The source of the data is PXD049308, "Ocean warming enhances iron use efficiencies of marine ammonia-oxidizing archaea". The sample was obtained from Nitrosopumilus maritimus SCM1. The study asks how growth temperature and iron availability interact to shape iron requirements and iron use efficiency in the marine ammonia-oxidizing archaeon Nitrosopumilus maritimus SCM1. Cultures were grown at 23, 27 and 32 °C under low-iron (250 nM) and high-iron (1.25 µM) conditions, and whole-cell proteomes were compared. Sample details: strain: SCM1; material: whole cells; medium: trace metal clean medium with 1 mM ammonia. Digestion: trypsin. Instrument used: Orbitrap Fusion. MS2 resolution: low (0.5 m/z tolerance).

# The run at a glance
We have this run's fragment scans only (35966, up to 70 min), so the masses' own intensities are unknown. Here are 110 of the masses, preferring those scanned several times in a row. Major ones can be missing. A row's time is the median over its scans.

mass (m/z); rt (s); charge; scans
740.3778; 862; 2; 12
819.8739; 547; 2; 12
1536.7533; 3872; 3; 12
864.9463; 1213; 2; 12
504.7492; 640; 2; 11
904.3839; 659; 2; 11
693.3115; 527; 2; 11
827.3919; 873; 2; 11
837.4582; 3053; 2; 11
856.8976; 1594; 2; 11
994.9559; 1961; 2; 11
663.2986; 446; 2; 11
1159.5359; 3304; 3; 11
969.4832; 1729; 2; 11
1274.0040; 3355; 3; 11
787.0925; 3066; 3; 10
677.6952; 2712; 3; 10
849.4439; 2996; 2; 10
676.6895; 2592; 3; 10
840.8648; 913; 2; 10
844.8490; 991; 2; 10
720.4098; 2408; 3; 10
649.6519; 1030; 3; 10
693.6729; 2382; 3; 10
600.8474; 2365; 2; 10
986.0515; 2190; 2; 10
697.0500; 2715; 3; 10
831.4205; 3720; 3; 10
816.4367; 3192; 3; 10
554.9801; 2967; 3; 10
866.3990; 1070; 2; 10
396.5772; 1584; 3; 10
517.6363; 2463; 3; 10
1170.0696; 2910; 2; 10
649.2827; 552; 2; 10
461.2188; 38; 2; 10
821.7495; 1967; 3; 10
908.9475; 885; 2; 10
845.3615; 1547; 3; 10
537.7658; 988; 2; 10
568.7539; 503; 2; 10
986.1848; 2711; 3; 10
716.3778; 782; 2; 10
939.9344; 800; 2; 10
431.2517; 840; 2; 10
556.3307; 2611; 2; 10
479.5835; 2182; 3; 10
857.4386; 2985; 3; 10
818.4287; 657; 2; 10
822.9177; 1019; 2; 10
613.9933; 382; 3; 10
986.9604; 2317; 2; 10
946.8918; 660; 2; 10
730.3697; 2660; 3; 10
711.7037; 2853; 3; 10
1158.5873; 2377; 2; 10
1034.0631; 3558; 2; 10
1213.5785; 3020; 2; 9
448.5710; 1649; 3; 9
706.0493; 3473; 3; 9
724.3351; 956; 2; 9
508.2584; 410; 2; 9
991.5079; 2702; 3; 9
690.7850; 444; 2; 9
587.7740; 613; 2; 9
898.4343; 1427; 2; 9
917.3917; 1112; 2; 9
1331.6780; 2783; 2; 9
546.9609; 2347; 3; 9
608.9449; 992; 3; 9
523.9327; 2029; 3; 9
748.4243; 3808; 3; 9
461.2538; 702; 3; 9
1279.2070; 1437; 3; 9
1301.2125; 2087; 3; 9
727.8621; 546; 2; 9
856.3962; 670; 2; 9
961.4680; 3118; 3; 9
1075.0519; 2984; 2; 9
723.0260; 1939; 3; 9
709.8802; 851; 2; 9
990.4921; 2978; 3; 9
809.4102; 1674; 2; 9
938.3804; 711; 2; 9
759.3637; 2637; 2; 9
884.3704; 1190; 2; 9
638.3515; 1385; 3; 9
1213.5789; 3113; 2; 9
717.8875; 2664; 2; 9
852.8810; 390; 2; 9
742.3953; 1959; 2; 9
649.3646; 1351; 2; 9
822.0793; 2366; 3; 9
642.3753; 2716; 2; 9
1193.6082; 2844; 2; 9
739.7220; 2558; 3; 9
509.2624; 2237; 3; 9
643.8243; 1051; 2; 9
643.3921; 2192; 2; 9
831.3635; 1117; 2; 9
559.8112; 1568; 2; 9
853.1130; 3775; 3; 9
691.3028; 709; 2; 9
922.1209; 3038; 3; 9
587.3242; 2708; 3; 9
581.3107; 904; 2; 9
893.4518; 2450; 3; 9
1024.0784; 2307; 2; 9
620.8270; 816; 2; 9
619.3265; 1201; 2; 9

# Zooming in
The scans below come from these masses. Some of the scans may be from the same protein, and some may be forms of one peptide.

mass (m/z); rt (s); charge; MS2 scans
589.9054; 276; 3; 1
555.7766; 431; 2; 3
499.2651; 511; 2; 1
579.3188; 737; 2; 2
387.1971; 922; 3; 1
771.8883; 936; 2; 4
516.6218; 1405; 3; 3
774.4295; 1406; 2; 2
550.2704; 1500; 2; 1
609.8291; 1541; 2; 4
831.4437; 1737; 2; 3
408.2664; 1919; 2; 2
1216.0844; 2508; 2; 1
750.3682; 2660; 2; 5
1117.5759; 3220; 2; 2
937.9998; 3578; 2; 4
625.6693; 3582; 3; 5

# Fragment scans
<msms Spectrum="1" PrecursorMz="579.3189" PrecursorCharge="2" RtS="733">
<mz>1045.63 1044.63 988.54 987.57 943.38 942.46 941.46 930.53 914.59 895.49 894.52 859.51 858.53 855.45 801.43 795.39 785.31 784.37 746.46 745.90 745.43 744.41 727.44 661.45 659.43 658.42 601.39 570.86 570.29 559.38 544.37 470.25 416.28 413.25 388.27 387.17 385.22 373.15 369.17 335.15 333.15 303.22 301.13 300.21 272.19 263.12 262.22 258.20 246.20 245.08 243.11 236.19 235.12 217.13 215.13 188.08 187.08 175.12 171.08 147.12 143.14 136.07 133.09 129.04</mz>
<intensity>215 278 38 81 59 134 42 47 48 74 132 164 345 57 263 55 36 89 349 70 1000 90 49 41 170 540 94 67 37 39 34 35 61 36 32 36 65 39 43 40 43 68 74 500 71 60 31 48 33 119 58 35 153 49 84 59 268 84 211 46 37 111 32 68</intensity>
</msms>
Best hit: IGELSGGQLQR
Match probability: 99%
Source protein: ABC transporter related (Nmar_1654, A9A1N5)
Explained peaks: 143.14 is a2, 171.08 is b2, 175.12 is y1, 272.19 is a3, 300.21 is b3, 303.22 is y2, 385.22 is a4, 413.25 is b4, 416.28 is y3, 544.37 is y4, 601.39 is y5, 658.42 is y6, 659.43 is y6 iso1, 727.44 is y7-H2O, 745.43 is y7, 855.45 is b9, 858.53 is y8, 859.51 is y8 iso1, 987.57 is y9, 988.54 is y9 iso1, 1044.63 is y10, 1045.63 is y10 iso1

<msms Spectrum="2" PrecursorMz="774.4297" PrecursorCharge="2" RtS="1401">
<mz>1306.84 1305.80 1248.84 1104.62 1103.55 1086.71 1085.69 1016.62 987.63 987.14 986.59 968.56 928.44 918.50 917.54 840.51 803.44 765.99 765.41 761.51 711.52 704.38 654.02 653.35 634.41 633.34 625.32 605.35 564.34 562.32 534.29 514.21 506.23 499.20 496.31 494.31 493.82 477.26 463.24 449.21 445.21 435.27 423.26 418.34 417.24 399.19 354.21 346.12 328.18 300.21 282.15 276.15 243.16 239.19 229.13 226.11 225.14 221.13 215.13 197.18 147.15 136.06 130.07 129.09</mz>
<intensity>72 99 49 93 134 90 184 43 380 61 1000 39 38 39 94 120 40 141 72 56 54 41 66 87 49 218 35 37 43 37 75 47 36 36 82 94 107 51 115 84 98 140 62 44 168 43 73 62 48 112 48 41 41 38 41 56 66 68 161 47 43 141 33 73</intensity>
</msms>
Best hit: EIGYVPQKPIFEK
Match probability: 99%
Source protein: ABC transporter related (Nmar_1654, A9A1N5)
Explained peaks: 129.09 is y1-H2O, 136.06 is imm. Y, 147.15 is y1, 215.13 is a2, 225.14 is b2-H2O, 243.16 is b2, 276.15 is y2, 282.15 is b3-H2O, 300.21 is b3, 423.26 is y3, 435.27 is a4, 445.21 is b4-H2O, 463.24 is b4, 493.82 is y8++, 534.29 is a5, 562.32 is b5, 633.34 is y5, 634.41 is y5 iso1, 653.35 is y11++, 761.51 is y6, 765.41 is precursor-H2O++, 968.56 is y8-H2O, 986.59 is y8, 1085.69 is y9, 1086.71 is y9 iso1, 1248.84 is y10, 1305.80 is y11, 1306.84 is y11 iso1

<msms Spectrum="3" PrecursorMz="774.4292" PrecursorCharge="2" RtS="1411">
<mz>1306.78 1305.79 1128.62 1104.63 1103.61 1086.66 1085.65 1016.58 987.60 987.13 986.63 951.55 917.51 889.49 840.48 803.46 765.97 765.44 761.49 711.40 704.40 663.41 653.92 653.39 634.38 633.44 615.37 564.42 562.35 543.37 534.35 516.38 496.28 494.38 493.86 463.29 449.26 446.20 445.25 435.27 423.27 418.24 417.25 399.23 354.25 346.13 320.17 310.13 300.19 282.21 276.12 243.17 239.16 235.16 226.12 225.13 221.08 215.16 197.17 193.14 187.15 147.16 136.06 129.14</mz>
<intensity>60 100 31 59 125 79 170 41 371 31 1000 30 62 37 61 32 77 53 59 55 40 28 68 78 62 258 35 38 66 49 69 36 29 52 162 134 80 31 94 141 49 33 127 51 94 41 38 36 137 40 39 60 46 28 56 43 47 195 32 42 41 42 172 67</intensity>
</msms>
Same precursor as scan 2 and at about the same time. Recurring here: that scan's y3, y5, y6, y8, y8++, y9, y11 and y11++.
Best hit: EIGYVPQKPIFEK
Match probability: 99%
Source protein: ABC transporter related (Nmar_1654, A9A1N5)
Explained peaks: 129.14 is y1-H2O, 136.06 is imm. Y, 147.16 is y1, 215.16 is a2, 225.13 is b2-H2O, 243.17 is b2, 276.12 is y2, 282.21 is b3-H2O, 300.19 is b3, 423.27 is y3, 435.27 is a4, 445.25 is b4-H2O, 446.20 is b4-H2O iso1, 449.26 is b8-H2O++, 463.29 is b4, 493.86 is y8++, 534.35 is a5, 543.37 is y9++, 562.35 is b5, 615.37 is y5-H2O, 633.44 is y5, 634.38 is y5 iso1, 653.39 is y11++, 761.49 is y6, 765.44 is precursor-H2O++, 889.49 is y7, 986.63 is y8, 1085.65 is y9, 1086.66 is y9 iso1, 1305.79 is y11, 1306.78 is y11 iso1

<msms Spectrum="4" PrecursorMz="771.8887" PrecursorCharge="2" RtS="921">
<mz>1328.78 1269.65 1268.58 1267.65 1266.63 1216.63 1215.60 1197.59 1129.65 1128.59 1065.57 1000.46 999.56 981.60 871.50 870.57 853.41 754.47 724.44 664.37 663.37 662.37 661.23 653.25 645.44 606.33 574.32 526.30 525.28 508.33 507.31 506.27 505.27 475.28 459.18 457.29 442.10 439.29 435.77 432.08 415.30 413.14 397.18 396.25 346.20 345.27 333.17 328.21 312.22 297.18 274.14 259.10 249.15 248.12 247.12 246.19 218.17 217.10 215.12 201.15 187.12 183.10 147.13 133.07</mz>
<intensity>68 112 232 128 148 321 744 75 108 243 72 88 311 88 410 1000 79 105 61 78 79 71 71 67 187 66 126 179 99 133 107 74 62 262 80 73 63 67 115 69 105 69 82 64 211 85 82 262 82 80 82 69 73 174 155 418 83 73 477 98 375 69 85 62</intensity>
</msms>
Best hit: DVISEEPQAVEQAK
Match probability: 99%
Source protein: Aspartyl/glutamyl-tRNA(Asn/Gln) amidotransferase subunit B (gatB, A9A1C9)
Explained peaks: 147.13 is y1, 187.12 is a2, 201.15 is y2-NH3, 215.12 is b2, 218.17 is y2, 328.21 is b3, 346.20 is y3, 397.18 is b4-H2O, 415.30 is b4, 435.77 is y8++, 457.29 is y4-H2O, 475.28 is y4, 526.30 is b5-H2O, 574.32 is y5, 645.44 is y6, 853.41 is y8-NH3, 870.57 is y8, 871.50 is y8 iso1, 981.60 is y9-H2O, 999.56 is y9, 1000.46 is y9 iso1, 1128.59 is y10, 1129.65 is y10 iso1, 1215.60 is y11, 1216.63 is y11 iso1, 1328.78 is y12

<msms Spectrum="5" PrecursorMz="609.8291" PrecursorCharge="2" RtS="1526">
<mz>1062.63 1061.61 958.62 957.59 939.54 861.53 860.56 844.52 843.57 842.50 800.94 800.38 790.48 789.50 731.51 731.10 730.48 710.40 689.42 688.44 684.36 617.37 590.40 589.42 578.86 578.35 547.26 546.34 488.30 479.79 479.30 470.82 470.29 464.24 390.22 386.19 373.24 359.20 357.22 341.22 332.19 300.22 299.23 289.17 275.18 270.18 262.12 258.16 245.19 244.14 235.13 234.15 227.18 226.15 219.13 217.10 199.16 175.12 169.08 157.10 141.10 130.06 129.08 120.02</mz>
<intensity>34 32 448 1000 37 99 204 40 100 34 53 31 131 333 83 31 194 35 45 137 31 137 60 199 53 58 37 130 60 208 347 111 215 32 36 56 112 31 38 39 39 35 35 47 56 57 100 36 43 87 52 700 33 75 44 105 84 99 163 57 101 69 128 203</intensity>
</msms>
Best hit: NFPATVTDVVR
Match probability: 99%
Source protein: ABC transporter related (Nmar_1654, A9A1N5)
Explained peaks: 120.02 is imm. F, 157.10 is y1-H2O, 175.12 is y1, 234.15 is a2, 244.14 is b2-H2O, 262.12 is b2, 341.22 is b3-H2O, 359.20 is b3, 373.24 is y3, 470.29 is y4-H2O or y9-H2O++, 479.30 is y9++, 488.30 is y4, 589.42 is y5, 590.40 is y5 iso1, 688.44 is y6, 689.42 is y6 iso1, 789.50 is y7, 790.48 is y7 iso1, 842.50 is y8-H2O, 843.57 is y8-NH3, 844.52 is y8-NH3 iso1, 860.56 is y8, 861.53 is y8 iso1, 939.54 is y9-H2O, 957.59 is y9, 958.62 is y9 iso1

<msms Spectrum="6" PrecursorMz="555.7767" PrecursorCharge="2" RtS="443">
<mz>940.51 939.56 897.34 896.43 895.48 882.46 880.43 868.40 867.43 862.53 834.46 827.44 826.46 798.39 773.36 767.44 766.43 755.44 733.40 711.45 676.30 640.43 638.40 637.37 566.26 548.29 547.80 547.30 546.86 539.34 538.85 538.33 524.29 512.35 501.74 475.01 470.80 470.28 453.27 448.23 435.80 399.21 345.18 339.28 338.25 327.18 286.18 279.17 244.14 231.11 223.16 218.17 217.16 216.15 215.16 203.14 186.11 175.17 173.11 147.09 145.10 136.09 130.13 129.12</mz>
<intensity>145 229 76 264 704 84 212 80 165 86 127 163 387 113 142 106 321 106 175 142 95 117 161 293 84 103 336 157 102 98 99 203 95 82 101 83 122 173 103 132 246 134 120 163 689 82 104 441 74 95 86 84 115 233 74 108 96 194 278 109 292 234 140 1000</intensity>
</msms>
Best hit: SKEEALDYR
Match probability: 99%
Source protein: Aspartyl/glutamyl-tRNA(Asn/Gln) amidotransferase subunit B (gatB, A9A1C9)
Explained peaks: 136.09 is imm. Y, 175.17 is y1, 216.15 is b2, 327.18 is b3-H2O, 338.25 is y2, 345.18 is b3, 448.23 is y7++, 453.27 is y3, 512.35 is y8++, 546.86 is precursor-H2O++, 566.26 is y4, 637.37 is y5, 638.40 is y5 iso1, 640.43 is b6-H2O, 755.44 is b7-H2O, 766.43 is y6, 767.44 is y6 iso1, 773.36 is b7, 895.48 is y7, 896.43 is y7 iso1

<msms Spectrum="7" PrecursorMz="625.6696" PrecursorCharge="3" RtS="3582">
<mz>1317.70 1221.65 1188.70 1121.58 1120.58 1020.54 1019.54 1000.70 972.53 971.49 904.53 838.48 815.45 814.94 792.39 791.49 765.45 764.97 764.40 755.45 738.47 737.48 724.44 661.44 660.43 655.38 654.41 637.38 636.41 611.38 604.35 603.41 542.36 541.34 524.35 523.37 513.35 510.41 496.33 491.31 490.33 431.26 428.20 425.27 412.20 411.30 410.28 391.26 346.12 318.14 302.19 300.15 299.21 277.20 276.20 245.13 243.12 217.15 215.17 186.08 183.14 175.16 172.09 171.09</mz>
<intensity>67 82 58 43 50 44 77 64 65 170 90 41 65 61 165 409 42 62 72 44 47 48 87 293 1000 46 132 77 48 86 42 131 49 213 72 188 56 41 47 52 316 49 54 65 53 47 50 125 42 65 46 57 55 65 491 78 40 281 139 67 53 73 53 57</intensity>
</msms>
Best hit: EIANIITTDLMGLVDTR
Match probability: 99%
Source protein: Aspartyl/glutamyl-tRNA(Asn/Gln) amidotransferase subunit B (gatB, A9A1C9)
Explained peaks: 175.16 is y1, 215.17 is a2, 243.12 is b2, 276.20 is y2, 302.19 is y5++, 391.26 is y3, 410.28 is b4-H2O, 428.20 is b4, 490.33 is y4, 491.31 is y4 iso1, 510.41 is y9++, 513.35 is a5, 523.37 is b5-H2O, 541.34 is b5, 542.36 is b5 iso1, 603.41 is y5, 604.35 is y5 iso1, 611.38 is y11++, 636.41 is b6-H2O, 654.41 is b6, 655.38 is b6 iso1, 660.43 is y6, 661.44 is y6 iso1, 724.44 is y13++, 737.48 is b7-H2O, 755.45 is b7, 791.49 is y7, 792.39 is y7 iso1, 838.48 is b8-H2O, 904.53 is y8, 971.49 is b9, 972.53 is b9 iso1, 1019.54 is y9, 1020.54 is y9 iso1, 1120.58 is y10, 1121.58 is y10 iso1, 1221.65 is y11, 1317.70 is y12-NH3

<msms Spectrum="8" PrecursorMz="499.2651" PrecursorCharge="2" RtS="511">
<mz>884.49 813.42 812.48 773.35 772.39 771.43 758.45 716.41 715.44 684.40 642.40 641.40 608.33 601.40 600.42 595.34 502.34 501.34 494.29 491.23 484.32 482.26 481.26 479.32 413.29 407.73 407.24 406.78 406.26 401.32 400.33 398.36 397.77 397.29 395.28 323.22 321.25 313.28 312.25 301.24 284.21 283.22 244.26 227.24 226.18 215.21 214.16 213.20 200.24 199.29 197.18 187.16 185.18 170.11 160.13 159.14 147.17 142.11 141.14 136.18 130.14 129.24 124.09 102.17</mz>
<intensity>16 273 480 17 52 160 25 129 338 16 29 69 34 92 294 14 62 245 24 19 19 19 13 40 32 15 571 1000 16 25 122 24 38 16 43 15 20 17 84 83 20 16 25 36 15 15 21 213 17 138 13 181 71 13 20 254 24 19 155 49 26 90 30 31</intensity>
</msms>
Best hit: LIYEGTSSK
Match probability: 90%
Source protein: Aspartyl/glutamyl-tRNA(Asn/Gln) amidotransferase subunit B (gatB, A9A1C9)
Explained peaks: 129.24 is y1-H2O, 136.18 is imm. Y, 147.17 is y1, 199.29 is a2, 227.24 is b2, 479.32 is y5, 501.34 is b4-H2O, 502.34 is b4-H2O iso1, 608.33 is y6, 771.43 is y7, 772.39 is y7 iso1

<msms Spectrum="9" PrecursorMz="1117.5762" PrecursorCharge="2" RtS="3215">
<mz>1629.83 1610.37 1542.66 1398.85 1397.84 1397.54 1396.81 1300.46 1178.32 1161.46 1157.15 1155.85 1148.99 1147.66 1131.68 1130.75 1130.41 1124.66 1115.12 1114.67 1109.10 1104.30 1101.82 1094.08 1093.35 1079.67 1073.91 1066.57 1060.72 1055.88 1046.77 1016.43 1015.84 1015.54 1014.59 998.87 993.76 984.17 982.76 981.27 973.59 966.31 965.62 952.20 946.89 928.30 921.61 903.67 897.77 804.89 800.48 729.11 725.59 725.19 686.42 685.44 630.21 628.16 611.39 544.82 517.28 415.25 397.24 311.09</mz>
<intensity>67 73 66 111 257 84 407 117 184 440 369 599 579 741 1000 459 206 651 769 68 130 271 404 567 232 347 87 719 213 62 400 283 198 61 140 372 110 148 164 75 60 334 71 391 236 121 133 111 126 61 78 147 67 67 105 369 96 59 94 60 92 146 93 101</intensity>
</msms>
Best hit: YFLEGDIPWVTIDPAIQEK
Match probability: 90%
Source protein: Aspartyl/glutamyl-tRNA(Asn/Gln) amidotransferase subunit B (gatB, A9A1C9)
Explained peaks: 311.09 is b2, 517.28 is y4, 685.44 is y6, 686.42 is y6 iso1, 725.19 is b6, 800.48 is y7, 1014.59 is y9, 1015.54 is y9 iso1, 1396.81 is y12, 1629.83 is b14-NH3

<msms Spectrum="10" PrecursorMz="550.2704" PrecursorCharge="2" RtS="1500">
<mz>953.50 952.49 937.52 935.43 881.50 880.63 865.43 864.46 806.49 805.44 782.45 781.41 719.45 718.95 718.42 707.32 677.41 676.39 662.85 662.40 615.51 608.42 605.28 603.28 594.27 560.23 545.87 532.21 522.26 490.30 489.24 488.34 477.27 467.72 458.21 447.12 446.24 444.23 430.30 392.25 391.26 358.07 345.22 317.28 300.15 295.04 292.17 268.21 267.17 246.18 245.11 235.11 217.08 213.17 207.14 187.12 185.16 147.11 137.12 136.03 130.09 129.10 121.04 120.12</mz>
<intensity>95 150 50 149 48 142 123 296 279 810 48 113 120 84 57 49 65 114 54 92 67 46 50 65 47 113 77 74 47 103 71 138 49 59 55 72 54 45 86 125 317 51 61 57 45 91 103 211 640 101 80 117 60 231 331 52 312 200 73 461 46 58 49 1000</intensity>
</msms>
Best hit: FFSDDELVK
Match probability: 99%
Source protein: ABC transporter related (Nmar_1654, A9A1N5)
Explained peaks: 129.10 is y1-H2O, 147.11 is y1, 246.18 is y2, 267.17 is a2, 295.04 is b2, 488.34 is y4, 594.27 is b5-H2O, 603.28 is y5, 718.42 is y6, 805.44 is y7, 806.49 is y7 iso1, 935.43 is b8-H2O or y8-NH3, 952.49 is y8

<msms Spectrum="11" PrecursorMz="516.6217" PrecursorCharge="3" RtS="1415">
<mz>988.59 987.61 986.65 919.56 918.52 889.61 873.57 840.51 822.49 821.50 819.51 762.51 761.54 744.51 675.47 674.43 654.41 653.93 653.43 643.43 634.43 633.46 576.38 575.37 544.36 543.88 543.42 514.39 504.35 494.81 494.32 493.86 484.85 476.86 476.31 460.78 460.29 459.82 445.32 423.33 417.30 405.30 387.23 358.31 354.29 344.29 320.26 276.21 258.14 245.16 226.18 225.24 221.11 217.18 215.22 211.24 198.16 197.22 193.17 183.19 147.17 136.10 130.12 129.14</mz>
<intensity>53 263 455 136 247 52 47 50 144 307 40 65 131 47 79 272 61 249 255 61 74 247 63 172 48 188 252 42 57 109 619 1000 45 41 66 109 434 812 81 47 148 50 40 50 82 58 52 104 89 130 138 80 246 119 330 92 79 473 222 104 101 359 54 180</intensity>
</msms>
Same neutral mass as scan 3, at another charge and at about the same time. The peaks in common include scan 3's y3, y5, y6, y7, y8, y8++, y9++ and y11++.
Best hit: EIGYVPQKPIFEK
Match probability: 99%
Source protein: ABC transporter related (Nmar_1654, A9A1N5)
Explained peaks: 129.14 is y1-H2O, 136.10 is imm. Y, 147.17 is y1, 215.22 is a2, 225.24 is b2-H2O, 258.14 is y2-H2O, 276.21 is y2, 405.30 is y3-H2O, 417.30 is y10+++, 423.33 is y3, 445.32 is y7++ or b4-H2O, 484.85 is y8-H2O++, 493.86 is y8++, 543.42 is y9++, 633.46 is y5, 634.43 is y5 iso1, 653.43 is y11++, 761.54 is y6, 762.51 is y6 iso1, 889.61 is y7, 986.65 is y8, 987.61 is y8 iso1

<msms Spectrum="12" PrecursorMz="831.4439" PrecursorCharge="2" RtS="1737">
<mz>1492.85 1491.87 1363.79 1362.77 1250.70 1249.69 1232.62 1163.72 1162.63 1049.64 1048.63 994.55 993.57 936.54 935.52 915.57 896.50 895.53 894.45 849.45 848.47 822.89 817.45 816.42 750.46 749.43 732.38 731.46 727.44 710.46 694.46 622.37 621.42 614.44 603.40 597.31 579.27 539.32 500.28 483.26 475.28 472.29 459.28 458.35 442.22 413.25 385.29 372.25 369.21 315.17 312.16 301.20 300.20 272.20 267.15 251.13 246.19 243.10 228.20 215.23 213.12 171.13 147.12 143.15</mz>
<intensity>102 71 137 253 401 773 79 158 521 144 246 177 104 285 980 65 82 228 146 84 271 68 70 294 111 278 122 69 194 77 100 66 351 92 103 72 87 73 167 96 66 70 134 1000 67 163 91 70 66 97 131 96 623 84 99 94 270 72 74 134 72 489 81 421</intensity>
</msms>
Best hit: AVEISNLSVQYPDVK
Match probability: 99%
Source protein: ABC transporter related (Nmar_1654, A9A1N5)
Explained peaks: 143.15 is a2, 147.12 is y1, 171.13 is b2, 228.20 is y2-H2O, 246.19 is y2, 272.20 is a3, 300.20 is b3, 385.29 is a4, 413.25 is b4, 458.35 is y4, 459.28 is y4 iso1, 472.29 is a5, 483.26 is b5-NH3, 500.28 is b5, 597.31 is b6-NH3, 603.40 is y5-H2O, 614.44 is b6, 621.42 is y5, 622.37 is y5 iso1, 710.46 is b7-NH3, 727.44 is b7, 731.46 is y6-H2O, 732.38 is y6-NH3, 749.43 is y6, 750.46 is y6 iso1, 848.47 is y7, 849.45 is y7 iso1, 895.53 is b9-H2O, 935.52 is y8, 936.54 is y8 iso1, 1048.63 is y9, 1049.64 is y9 iso1, 1162.63 is y10, 1163.72 is y10 iso1, 1232.62 is y11-NH3, 1249.69 is y11, 1250.70 is y11 iso1, 1362.77 is y12, 1363.79 is y12 iso1, 1491.87 is y13

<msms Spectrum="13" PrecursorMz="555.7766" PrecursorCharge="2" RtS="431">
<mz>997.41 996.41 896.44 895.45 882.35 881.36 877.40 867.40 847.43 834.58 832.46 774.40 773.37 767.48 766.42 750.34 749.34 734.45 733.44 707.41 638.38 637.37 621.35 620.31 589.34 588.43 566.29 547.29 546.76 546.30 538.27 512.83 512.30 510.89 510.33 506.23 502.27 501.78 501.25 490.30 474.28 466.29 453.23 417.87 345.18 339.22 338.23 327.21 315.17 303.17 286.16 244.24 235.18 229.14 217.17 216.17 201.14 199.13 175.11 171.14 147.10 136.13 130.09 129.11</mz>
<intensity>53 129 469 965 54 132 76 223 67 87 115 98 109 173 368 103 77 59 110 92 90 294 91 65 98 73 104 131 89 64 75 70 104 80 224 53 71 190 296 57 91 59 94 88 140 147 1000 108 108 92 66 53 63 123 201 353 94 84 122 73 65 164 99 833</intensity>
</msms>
The same precursor as scan 6 and at about the same time. Recurring here: scan 6's y1, y2, y3, y4, y5, y6, y7 and y8++.
Best hit: SKEEALDYR
Match probability: 99%
Source protein: Aspartyl/glutamyl-tRNA(Asn/Gln) amidotransferase subunit B (gatB, A9A1C9)
Explained peaks: 136.13 is imm. Y, 175.11 is y1, 199.13 is b2-NH3, 216.17 is b2, 327.21 is b3-H2O, 338.23 is y2, 345.18 is b3, 453.23 is y3, 474.28 is b4, 512.30 is y8++, 546.76 is precursor-H2O++, 566.29 is y4, 620.31 is y5-NH3, 637.37 is y5, 638.38 is y5 iso1, 749.34 is y6-NH3, 766.42 is y6, 767.48 is y6 iso1, 773.37 is b7, 877.40 is y7-H2O, 895.45 is y7, 896.44 is y7 iso1

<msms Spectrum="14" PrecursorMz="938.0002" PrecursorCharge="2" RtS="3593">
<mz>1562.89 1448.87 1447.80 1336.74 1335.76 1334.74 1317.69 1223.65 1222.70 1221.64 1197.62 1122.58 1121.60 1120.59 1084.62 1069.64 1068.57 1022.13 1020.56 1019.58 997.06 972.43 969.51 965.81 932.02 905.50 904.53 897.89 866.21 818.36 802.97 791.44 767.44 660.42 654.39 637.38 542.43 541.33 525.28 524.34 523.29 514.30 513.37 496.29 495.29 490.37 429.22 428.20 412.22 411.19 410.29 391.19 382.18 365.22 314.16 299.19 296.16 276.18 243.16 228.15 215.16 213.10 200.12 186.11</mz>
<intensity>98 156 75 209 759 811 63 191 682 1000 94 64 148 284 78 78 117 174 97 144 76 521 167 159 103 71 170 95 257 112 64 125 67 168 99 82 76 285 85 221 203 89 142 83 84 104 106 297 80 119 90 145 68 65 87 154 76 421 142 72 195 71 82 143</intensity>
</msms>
The same neutral mass as scan 7, in a different charge state and at about the same time. Recurring here: scan 7's y3, y4, y6, y7, y8, y9, y10 and y11.
Best hit: EIANIITTDLMGLVDTR
Match probability: 99%
Source protein: Aspartyl/glutamyl-tRNA(Asn/Gln) amidotransferase subunit B (gatB, A9A1C9)
Explained peaks: 215.16 is a2, 243.16 is b2, 276.18 is y2, 296.16 is b3-H2O, 314.16 is b3, 391.19 is y3, 410.29 is b4-H2O, 411.19 is b4-NH3, 428.20 is b4, 429.22 is b4 iso1, 490.37 is y4, 513.37 is a5, 523.29 is b5-H2O, 524.34 is b5-NH3, 525.28 is b5-NH3 iso1, 541.33 is b5, 542.43 is b5 iso1, 637.38 is b6-NH3, 654.39 is b6, 660.42 is y6, 791.44 is y7, 904.53 is y8, 905.50 is y8 iso1, 1019.58 is y9, 1020.56 is y9 iso1, 1084.62 is b10, 1120.59 is y10, 1121.60 is y10 iso1, 1197.62 is b11-H2O, 1221.64 is y11, 1222.70 is y11 iso1, 1317.69 is y12-NH3, 1334.74 is y12, 1335.76 is y12 iso1, 1447.80 is y13

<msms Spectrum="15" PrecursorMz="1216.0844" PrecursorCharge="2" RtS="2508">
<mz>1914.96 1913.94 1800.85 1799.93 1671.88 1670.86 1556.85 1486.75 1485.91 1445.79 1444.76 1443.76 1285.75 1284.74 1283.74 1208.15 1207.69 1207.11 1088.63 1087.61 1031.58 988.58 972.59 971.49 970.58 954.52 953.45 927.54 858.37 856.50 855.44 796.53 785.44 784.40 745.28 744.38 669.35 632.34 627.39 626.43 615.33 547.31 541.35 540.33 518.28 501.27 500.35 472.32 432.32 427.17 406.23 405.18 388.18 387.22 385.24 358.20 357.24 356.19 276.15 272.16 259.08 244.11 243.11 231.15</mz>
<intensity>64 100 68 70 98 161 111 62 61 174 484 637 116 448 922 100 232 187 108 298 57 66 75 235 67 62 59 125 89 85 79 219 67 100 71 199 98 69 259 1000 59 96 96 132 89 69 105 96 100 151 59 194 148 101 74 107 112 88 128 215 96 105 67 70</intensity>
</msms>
Best hit: QFEINENIC[Carbamidomethyl]PVC[Carbamidomethyl]MGLPGSLPR
Match probability: 99%
Source protein: Aspartyl/glutamyl-tRNA(Asn/Gln) amidotransferase subunit B (gatB, A9A1C9)
Explained peaks: 259.08 is b2-NH3, 272.16 is y2, 276.15 is b2, 385.24 is y3, 387.22 is b3-H2O, 388.18 is b3-NH3, 405.18 is b3, 406.23 is b3 iso1, 472.32 is y4, 500.35 is b4-H2O, 518.28 is b4, 615.33 is b5-NH3, 626.43 is y6, 627.39 is y6 iso1, 632.34 is b5, 744.38 is b6-NH3, 745.28 is b6-NH3 iso1, 796.53 is y8, 858.37 is b7-NH3, 927.54 is y9, 970.58 is b8-H2O, 971.49 is b8-NH3, 972.59 is b8-NH3 iso1, 988.58 is b8, 1087.61 is y10, 1088.63 is y10 iso1, 1207.11 is precursor-H2O++, 1283.74 is y12, 1284.74 is y12 iso1, 1443.76 is y13, 1444.76 is y13 iso1, 1486.75 is b12-H2O, 1556.85 is y14, 1670.86 is y15, 1671.88 is y15 iso1, 1799.93 is y16, 1800.85 is y16 iso1, 1913.94 is y17, 1914.96 is y17 iso1

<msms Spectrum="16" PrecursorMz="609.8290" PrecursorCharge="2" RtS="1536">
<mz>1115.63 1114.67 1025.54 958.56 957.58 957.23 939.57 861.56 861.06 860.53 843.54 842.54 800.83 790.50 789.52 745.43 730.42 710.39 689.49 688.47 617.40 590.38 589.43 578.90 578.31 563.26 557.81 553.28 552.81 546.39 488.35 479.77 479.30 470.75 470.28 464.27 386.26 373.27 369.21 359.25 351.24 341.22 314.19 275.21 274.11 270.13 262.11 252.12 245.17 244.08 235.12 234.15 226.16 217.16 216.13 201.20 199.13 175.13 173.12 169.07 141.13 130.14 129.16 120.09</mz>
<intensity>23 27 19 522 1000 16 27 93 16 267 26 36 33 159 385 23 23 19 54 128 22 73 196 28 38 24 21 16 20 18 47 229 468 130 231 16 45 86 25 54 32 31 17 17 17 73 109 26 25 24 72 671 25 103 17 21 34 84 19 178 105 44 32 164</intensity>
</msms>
The same precursor as scan 5 and at about the same time. The peaks in common include scan 5's y3, y4, y5, y6, y7, y8, y9 and y9++.
Best hit: NFPATVTDVVR
Match probability: 99%
Source protein: ABC transporter related (Nmar_1654, A9A1N5)
Explained peaks: 120.09 is imm. F, 175.13 is y1, 234.15 is a2, 244.08 is b2-H2O, 245.17 is b2-NH3, 262.11 is b2, 341.22 is b3-H2O, 359.25 is b3, 373.27 is y3, 386.26 is y7-H2O++, 470.28 is y4-H2O or y9-H2O++, 479.30 is y9++, 488.35 is y4, 589.43 is y5, 590.38 is y5 iso1, 688.47 is y6, 689.49 is y6 iso1, 789.52 is y7, 790.50 is y7 iso1, 842.54 is y8-H2O, 860.53 is y8, 939.57 is y9-H2O, 957.58 is y9, 958.56 is y9 iso1

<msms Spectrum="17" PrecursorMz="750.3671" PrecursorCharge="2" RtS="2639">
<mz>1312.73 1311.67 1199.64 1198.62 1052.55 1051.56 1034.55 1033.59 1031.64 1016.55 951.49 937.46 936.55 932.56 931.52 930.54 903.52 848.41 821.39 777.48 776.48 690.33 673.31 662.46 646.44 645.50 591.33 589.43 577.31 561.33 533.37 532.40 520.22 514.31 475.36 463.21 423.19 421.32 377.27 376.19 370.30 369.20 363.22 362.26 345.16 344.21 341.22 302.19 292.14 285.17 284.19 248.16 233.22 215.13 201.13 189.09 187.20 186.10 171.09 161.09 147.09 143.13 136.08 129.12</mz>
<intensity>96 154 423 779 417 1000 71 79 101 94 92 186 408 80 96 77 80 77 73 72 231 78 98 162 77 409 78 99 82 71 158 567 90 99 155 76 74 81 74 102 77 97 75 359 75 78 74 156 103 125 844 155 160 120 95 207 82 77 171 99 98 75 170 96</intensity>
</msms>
Best hit: STLFDC[Carbamidomethyl]MLGLNTK
Match probability: 99%
Source protein: ABC transporter related (Nmar_1654, A9A1N5)
Explained peaks: 129.12 is y1-H2O, 147.09 is y1, 161.09 is a2, 171.09 is b2-H2O, 189.09 is b2, 248.16 is y2, 284.19 is b3-H2O, 302.19 is b3, 344.21 is y3-H2O, 362.26 is y3, 363.22 is y3 iso1, 421.32 is a4, 475.36 is y4, 514.31 is y5-H2O, 532.40 is y5, 533.37 is y5 iso1, 645.50 is y6, 646.44 is y6 iso1, 776.48 is y7, 777.48 is y7 iso1, 936.55 is y8, 937.46 is y8 iso1, 1033.59 is y9-H2O, 1051.56 is y9, 1052.55 is y9 iso1, 1198.62 is y10, 1199.64 is y10 iso1, 1311.67 is y11, 1312.73 is y11 iso1

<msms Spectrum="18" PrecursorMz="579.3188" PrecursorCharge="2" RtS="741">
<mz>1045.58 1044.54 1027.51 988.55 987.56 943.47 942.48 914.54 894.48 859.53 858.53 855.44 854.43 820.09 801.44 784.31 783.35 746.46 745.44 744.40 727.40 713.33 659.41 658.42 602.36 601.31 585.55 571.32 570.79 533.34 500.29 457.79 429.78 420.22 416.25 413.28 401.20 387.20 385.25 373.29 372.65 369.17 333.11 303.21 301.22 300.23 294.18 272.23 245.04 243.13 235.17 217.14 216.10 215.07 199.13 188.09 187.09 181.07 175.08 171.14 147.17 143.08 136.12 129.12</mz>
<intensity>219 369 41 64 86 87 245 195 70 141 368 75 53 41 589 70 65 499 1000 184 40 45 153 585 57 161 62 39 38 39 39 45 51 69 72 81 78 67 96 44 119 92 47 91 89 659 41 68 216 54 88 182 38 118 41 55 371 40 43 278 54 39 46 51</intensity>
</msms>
The same precursor as scan 1 and at about the same time. Recurring here: scan 1's y2, y3, y5, y6, y7, y8, y9 and y10.
Best hit: IGELSGGQLQR
Match probability: 99%
Source protein: ABC transporter related (Nmar_1654, A9A1N5)
Explained peaks: 143.08 is a2, 171.14 is b2, 175.08 is y1, 272.23 is a3, 300.23 is b3, 303.21 is y2, 373.29 is y7++, 385.25 is a4, 413.28 is b4, 416.25 is y3, 429.78 is y8++, 500.29 is b5, 601.31 is y5, 602.36 is y5 iso1, 658.42 is y6, 659.41 is y6 iso1, 727.40 is y7-H2O, 745.44 is y7, 746.46 is y7 iso1, 855.44 is b9, 858.53 is y8, 859.53 is y8 iso1, 987.56 is y9, 988.55 is y9 iso1, 1027.51 is y10-NH3, 1044.54 is y10, 1045.58 is y10 iso1

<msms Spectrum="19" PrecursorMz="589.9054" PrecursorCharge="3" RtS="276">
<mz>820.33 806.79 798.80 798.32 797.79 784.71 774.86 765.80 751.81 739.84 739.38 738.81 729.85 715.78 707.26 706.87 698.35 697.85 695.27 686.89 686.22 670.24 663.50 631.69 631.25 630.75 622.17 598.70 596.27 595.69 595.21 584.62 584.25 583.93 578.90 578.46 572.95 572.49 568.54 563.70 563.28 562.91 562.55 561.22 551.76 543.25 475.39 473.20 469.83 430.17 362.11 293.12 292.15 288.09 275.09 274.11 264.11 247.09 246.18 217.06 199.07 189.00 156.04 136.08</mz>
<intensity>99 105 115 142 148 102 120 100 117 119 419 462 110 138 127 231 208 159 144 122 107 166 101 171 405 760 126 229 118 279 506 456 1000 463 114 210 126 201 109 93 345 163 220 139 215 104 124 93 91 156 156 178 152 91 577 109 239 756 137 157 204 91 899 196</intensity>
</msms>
Best hit: QYSEASM[Oxidation]QEHMHHH
Match probability: 98%
Source protein: ABC transporter related (Nmar_1654, A9A1N5)
Explained peaks: 136.08 is imm. Y, 156.04 is y1, 264.11 is a2, 274.11 is b2-H2O, 275.09 is y2-H2O or b2-NH3, 292.15 is b2, 293.12 is y2, 430.17 is y3, 551.76 is y8++, 561.22 is y4, 584.25 is precursor-H2O+++, 595.21 is y9++, 630.75 is y10++, 695.27 is y11++, 698.35 is y5, 806.79 is b13++, 820.33 is y13++

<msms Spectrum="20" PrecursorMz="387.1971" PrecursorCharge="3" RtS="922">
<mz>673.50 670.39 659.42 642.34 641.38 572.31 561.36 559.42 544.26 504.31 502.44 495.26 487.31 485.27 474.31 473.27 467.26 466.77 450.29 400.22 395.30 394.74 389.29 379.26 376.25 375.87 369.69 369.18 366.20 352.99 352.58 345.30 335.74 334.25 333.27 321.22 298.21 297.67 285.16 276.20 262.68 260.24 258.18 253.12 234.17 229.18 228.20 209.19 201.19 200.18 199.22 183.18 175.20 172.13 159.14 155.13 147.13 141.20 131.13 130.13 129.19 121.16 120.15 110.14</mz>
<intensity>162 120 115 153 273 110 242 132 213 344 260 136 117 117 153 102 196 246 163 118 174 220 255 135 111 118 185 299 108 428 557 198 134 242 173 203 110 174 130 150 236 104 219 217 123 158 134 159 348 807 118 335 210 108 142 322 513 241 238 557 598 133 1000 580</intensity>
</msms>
Best hit: NIGSFHDLEK
Match probability: 99%
Source protein: Aspartyl/glutamyl-tRNA(Asn/Gln) amidotransferase subunit B (gatB, A9A1C9)
Explained peaks: 110.14 is imm. H, 120.15 is imm. F, 129.19 is y1-H2O, 147.13 is y1, 200.18 is a2, 228.20 is b2, 260.24 is b5++, 276.20 is y2, 285.16 is b3, 321.22 is y5++, 389.29 is y3, 394.74 is y6++, 466.77 is y8++, 504.31 is y4, 641.38 is y5

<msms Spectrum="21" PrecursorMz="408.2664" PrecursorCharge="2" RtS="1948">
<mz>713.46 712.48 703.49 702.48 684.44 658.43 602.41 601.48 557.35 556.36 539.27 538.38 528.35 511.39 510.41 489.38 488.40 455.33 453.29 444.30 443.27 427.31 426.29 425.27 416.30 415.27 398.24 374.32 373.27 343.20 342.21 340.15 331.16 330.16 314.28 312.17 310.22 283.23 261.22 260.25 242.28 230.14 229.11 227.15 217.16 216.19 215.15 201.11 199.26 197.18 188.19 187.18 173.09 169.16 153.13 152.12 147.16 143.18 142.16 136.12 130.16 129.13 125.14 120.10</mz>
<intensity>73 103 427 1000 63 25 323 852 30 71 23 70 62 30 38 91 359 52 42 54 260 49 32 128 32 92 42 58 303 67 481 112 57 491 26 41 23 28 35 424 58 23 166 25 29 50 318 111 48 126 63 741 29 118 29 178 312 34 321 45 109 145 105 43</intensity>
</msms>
Best hit: LTLDLLK
Match probability: 98%
Source protein: Aspartyl/glutamyl-tRNA(Asn/Gln) amidotransferase subunit B (gatB, A9A1C9)
Explained peaks: 129.13 is y1-H2O, 147.16 is y1, 187.18 is a2, 197.18 is b2-H2O, 215.15 is b2, 242.28 is y2-H2O, 260.25 is y2, 310.22 is b3-H2O, 373.27 is y3, 374.32 is y3 iso1, 415.27 is a4, 425.27 is b4-H2O, 426.29 is b4-H2O iso1, 443.27 is b4, 444.30 is b4 iso1, 488.40 is y4, 489.38 is y4 iso1, 528.35 is a5, 538.38 is b5-H2O, 539.27 is b5-H2O iso1, 556.36 is b5, 557.35 is b5 iso1, 601.48 is y5, 602.41 is y5 iso1, 684.44 is y6-H2O, 702.48 is y6, 703.49 is y6 iso1

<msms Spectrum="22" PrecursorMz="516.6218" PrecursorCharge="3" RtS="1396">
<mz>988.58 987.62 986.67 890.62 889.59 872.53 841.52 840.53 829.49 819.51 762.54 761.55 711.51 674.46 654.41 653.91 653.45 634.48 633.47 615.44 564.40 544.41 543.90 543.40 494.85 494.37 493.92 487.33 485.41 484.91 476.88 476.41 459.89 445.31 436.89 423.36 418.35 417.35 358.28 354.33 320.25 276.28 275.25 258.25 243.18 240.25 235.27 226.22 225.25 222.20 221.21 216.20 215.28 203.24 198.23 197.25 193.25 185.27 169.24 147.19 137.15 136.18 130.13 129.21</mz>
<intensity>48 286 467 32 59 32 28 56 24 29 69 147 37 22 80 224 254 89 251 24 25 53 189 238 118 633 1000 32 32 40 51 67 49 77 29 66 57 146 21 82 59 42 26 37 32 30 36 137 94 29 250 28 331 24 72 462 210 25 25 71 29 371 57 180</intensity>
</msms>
Same neutral mass as scan 3, at another charge and at about the same time. Shared peaks include that scan's y3, y5, y6, y7, y8, y8++, y9++ and y11++.
Best hit: EIGYVPQKPIFEK
Match probability: 99%
Source protein: ABC transporter related (Nmar_1654, A9A1N5)
Explained peaks: 129.21 is y1-H2O, 136.18 is imm. Y, 147.19 is y1, 215.28 is a2, 225.25 is b2-H2O, 243.18 is b2, 258.25 is y2-H2O, 276.28 is y2, 417.35 is y10+++, 423.36 is y3, 493.92 is y8++, 543.40 is y9++, 615.44 is y5-H2O, 633.47 is y5, 634.48 is y5 iso1, 653.45 is y11++, 761.55 is y6, 762.54 is y6 iso1, 889.59 is y7, 890.62 is y7 iso1, 986.67 is y8, 987.62 is y8 iso1

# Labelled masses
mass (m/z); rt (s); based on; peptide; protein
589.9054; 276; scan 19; QYSEASM[Oxidation]QEHMHHH; ABC transporter related (A9A1N5)
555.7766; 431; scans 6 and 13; SKEEALDYR; gatB
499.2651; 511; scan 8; LIYEGTSSK; gatB
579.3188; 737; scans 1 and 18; IGELSGGQLQR; ABC transporter related (A9A1N5)
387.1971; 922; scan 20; NIGSFHDLEK; gatB
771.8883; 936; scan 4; DVISEEPQAVEQAK; gatB
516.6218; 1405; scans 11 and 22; EIGYVPQKPIFEK; ABC transporter related (A9A1N5)
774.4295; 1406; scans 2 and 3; EIGYVPQKPIFEK; ABC transporter related (A9A1N5)
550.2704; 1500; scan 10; FFSDDELVK; ABC transporter related (A9A1N5)
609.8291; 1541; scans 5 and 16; NFPATVTDVVR; ABC transporter related (A9A1N5)
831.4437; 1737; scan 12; AVEISNLSVQYPDVK; ABC transporter related (A9A1N5)
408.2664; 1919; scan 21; LTLDLLK; gatB
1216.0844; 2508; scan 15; QFEINENIC[Carbamidomethyl]PVC[Carbamidomethyl]MGLPGSLPR; gatB
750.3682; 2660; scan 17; STLFDC[Carbamidomethyl]MLGLNTK; ABC transporter related (A9A1N5)
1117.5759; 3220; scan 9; YFLEGDIPWVTIDPAIQEK; gatB
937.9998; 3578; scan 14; EIANIITTDLMGLVDTR; gatB
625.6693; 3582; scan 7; EIANIITTDLMGLVDTR; gatB

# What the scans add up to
- Scans 1, 2, 3, 5, 10, 11, 12, 16, 17, 18, 19 and 22: 7 peptides of ABC transporter related (Nmar_1654, A9A1N5). These scans cover residues 4-18, 44-56, 77-100, 129-139 and 218-240 of its 240 residues.
- Scans 4, 6, 7, 8, 9, 13, 14, 15, 20 and 21: 8 peptides of Aspartyl/glutamyl-tRNA(Asn/Gln) amidotransferase subunit B (gatB, A9A1C9). These scans cover residues 29-49, 129-137, 210-219, 257-284, 335-351, 419-432 and 457-463 of its 467 residues.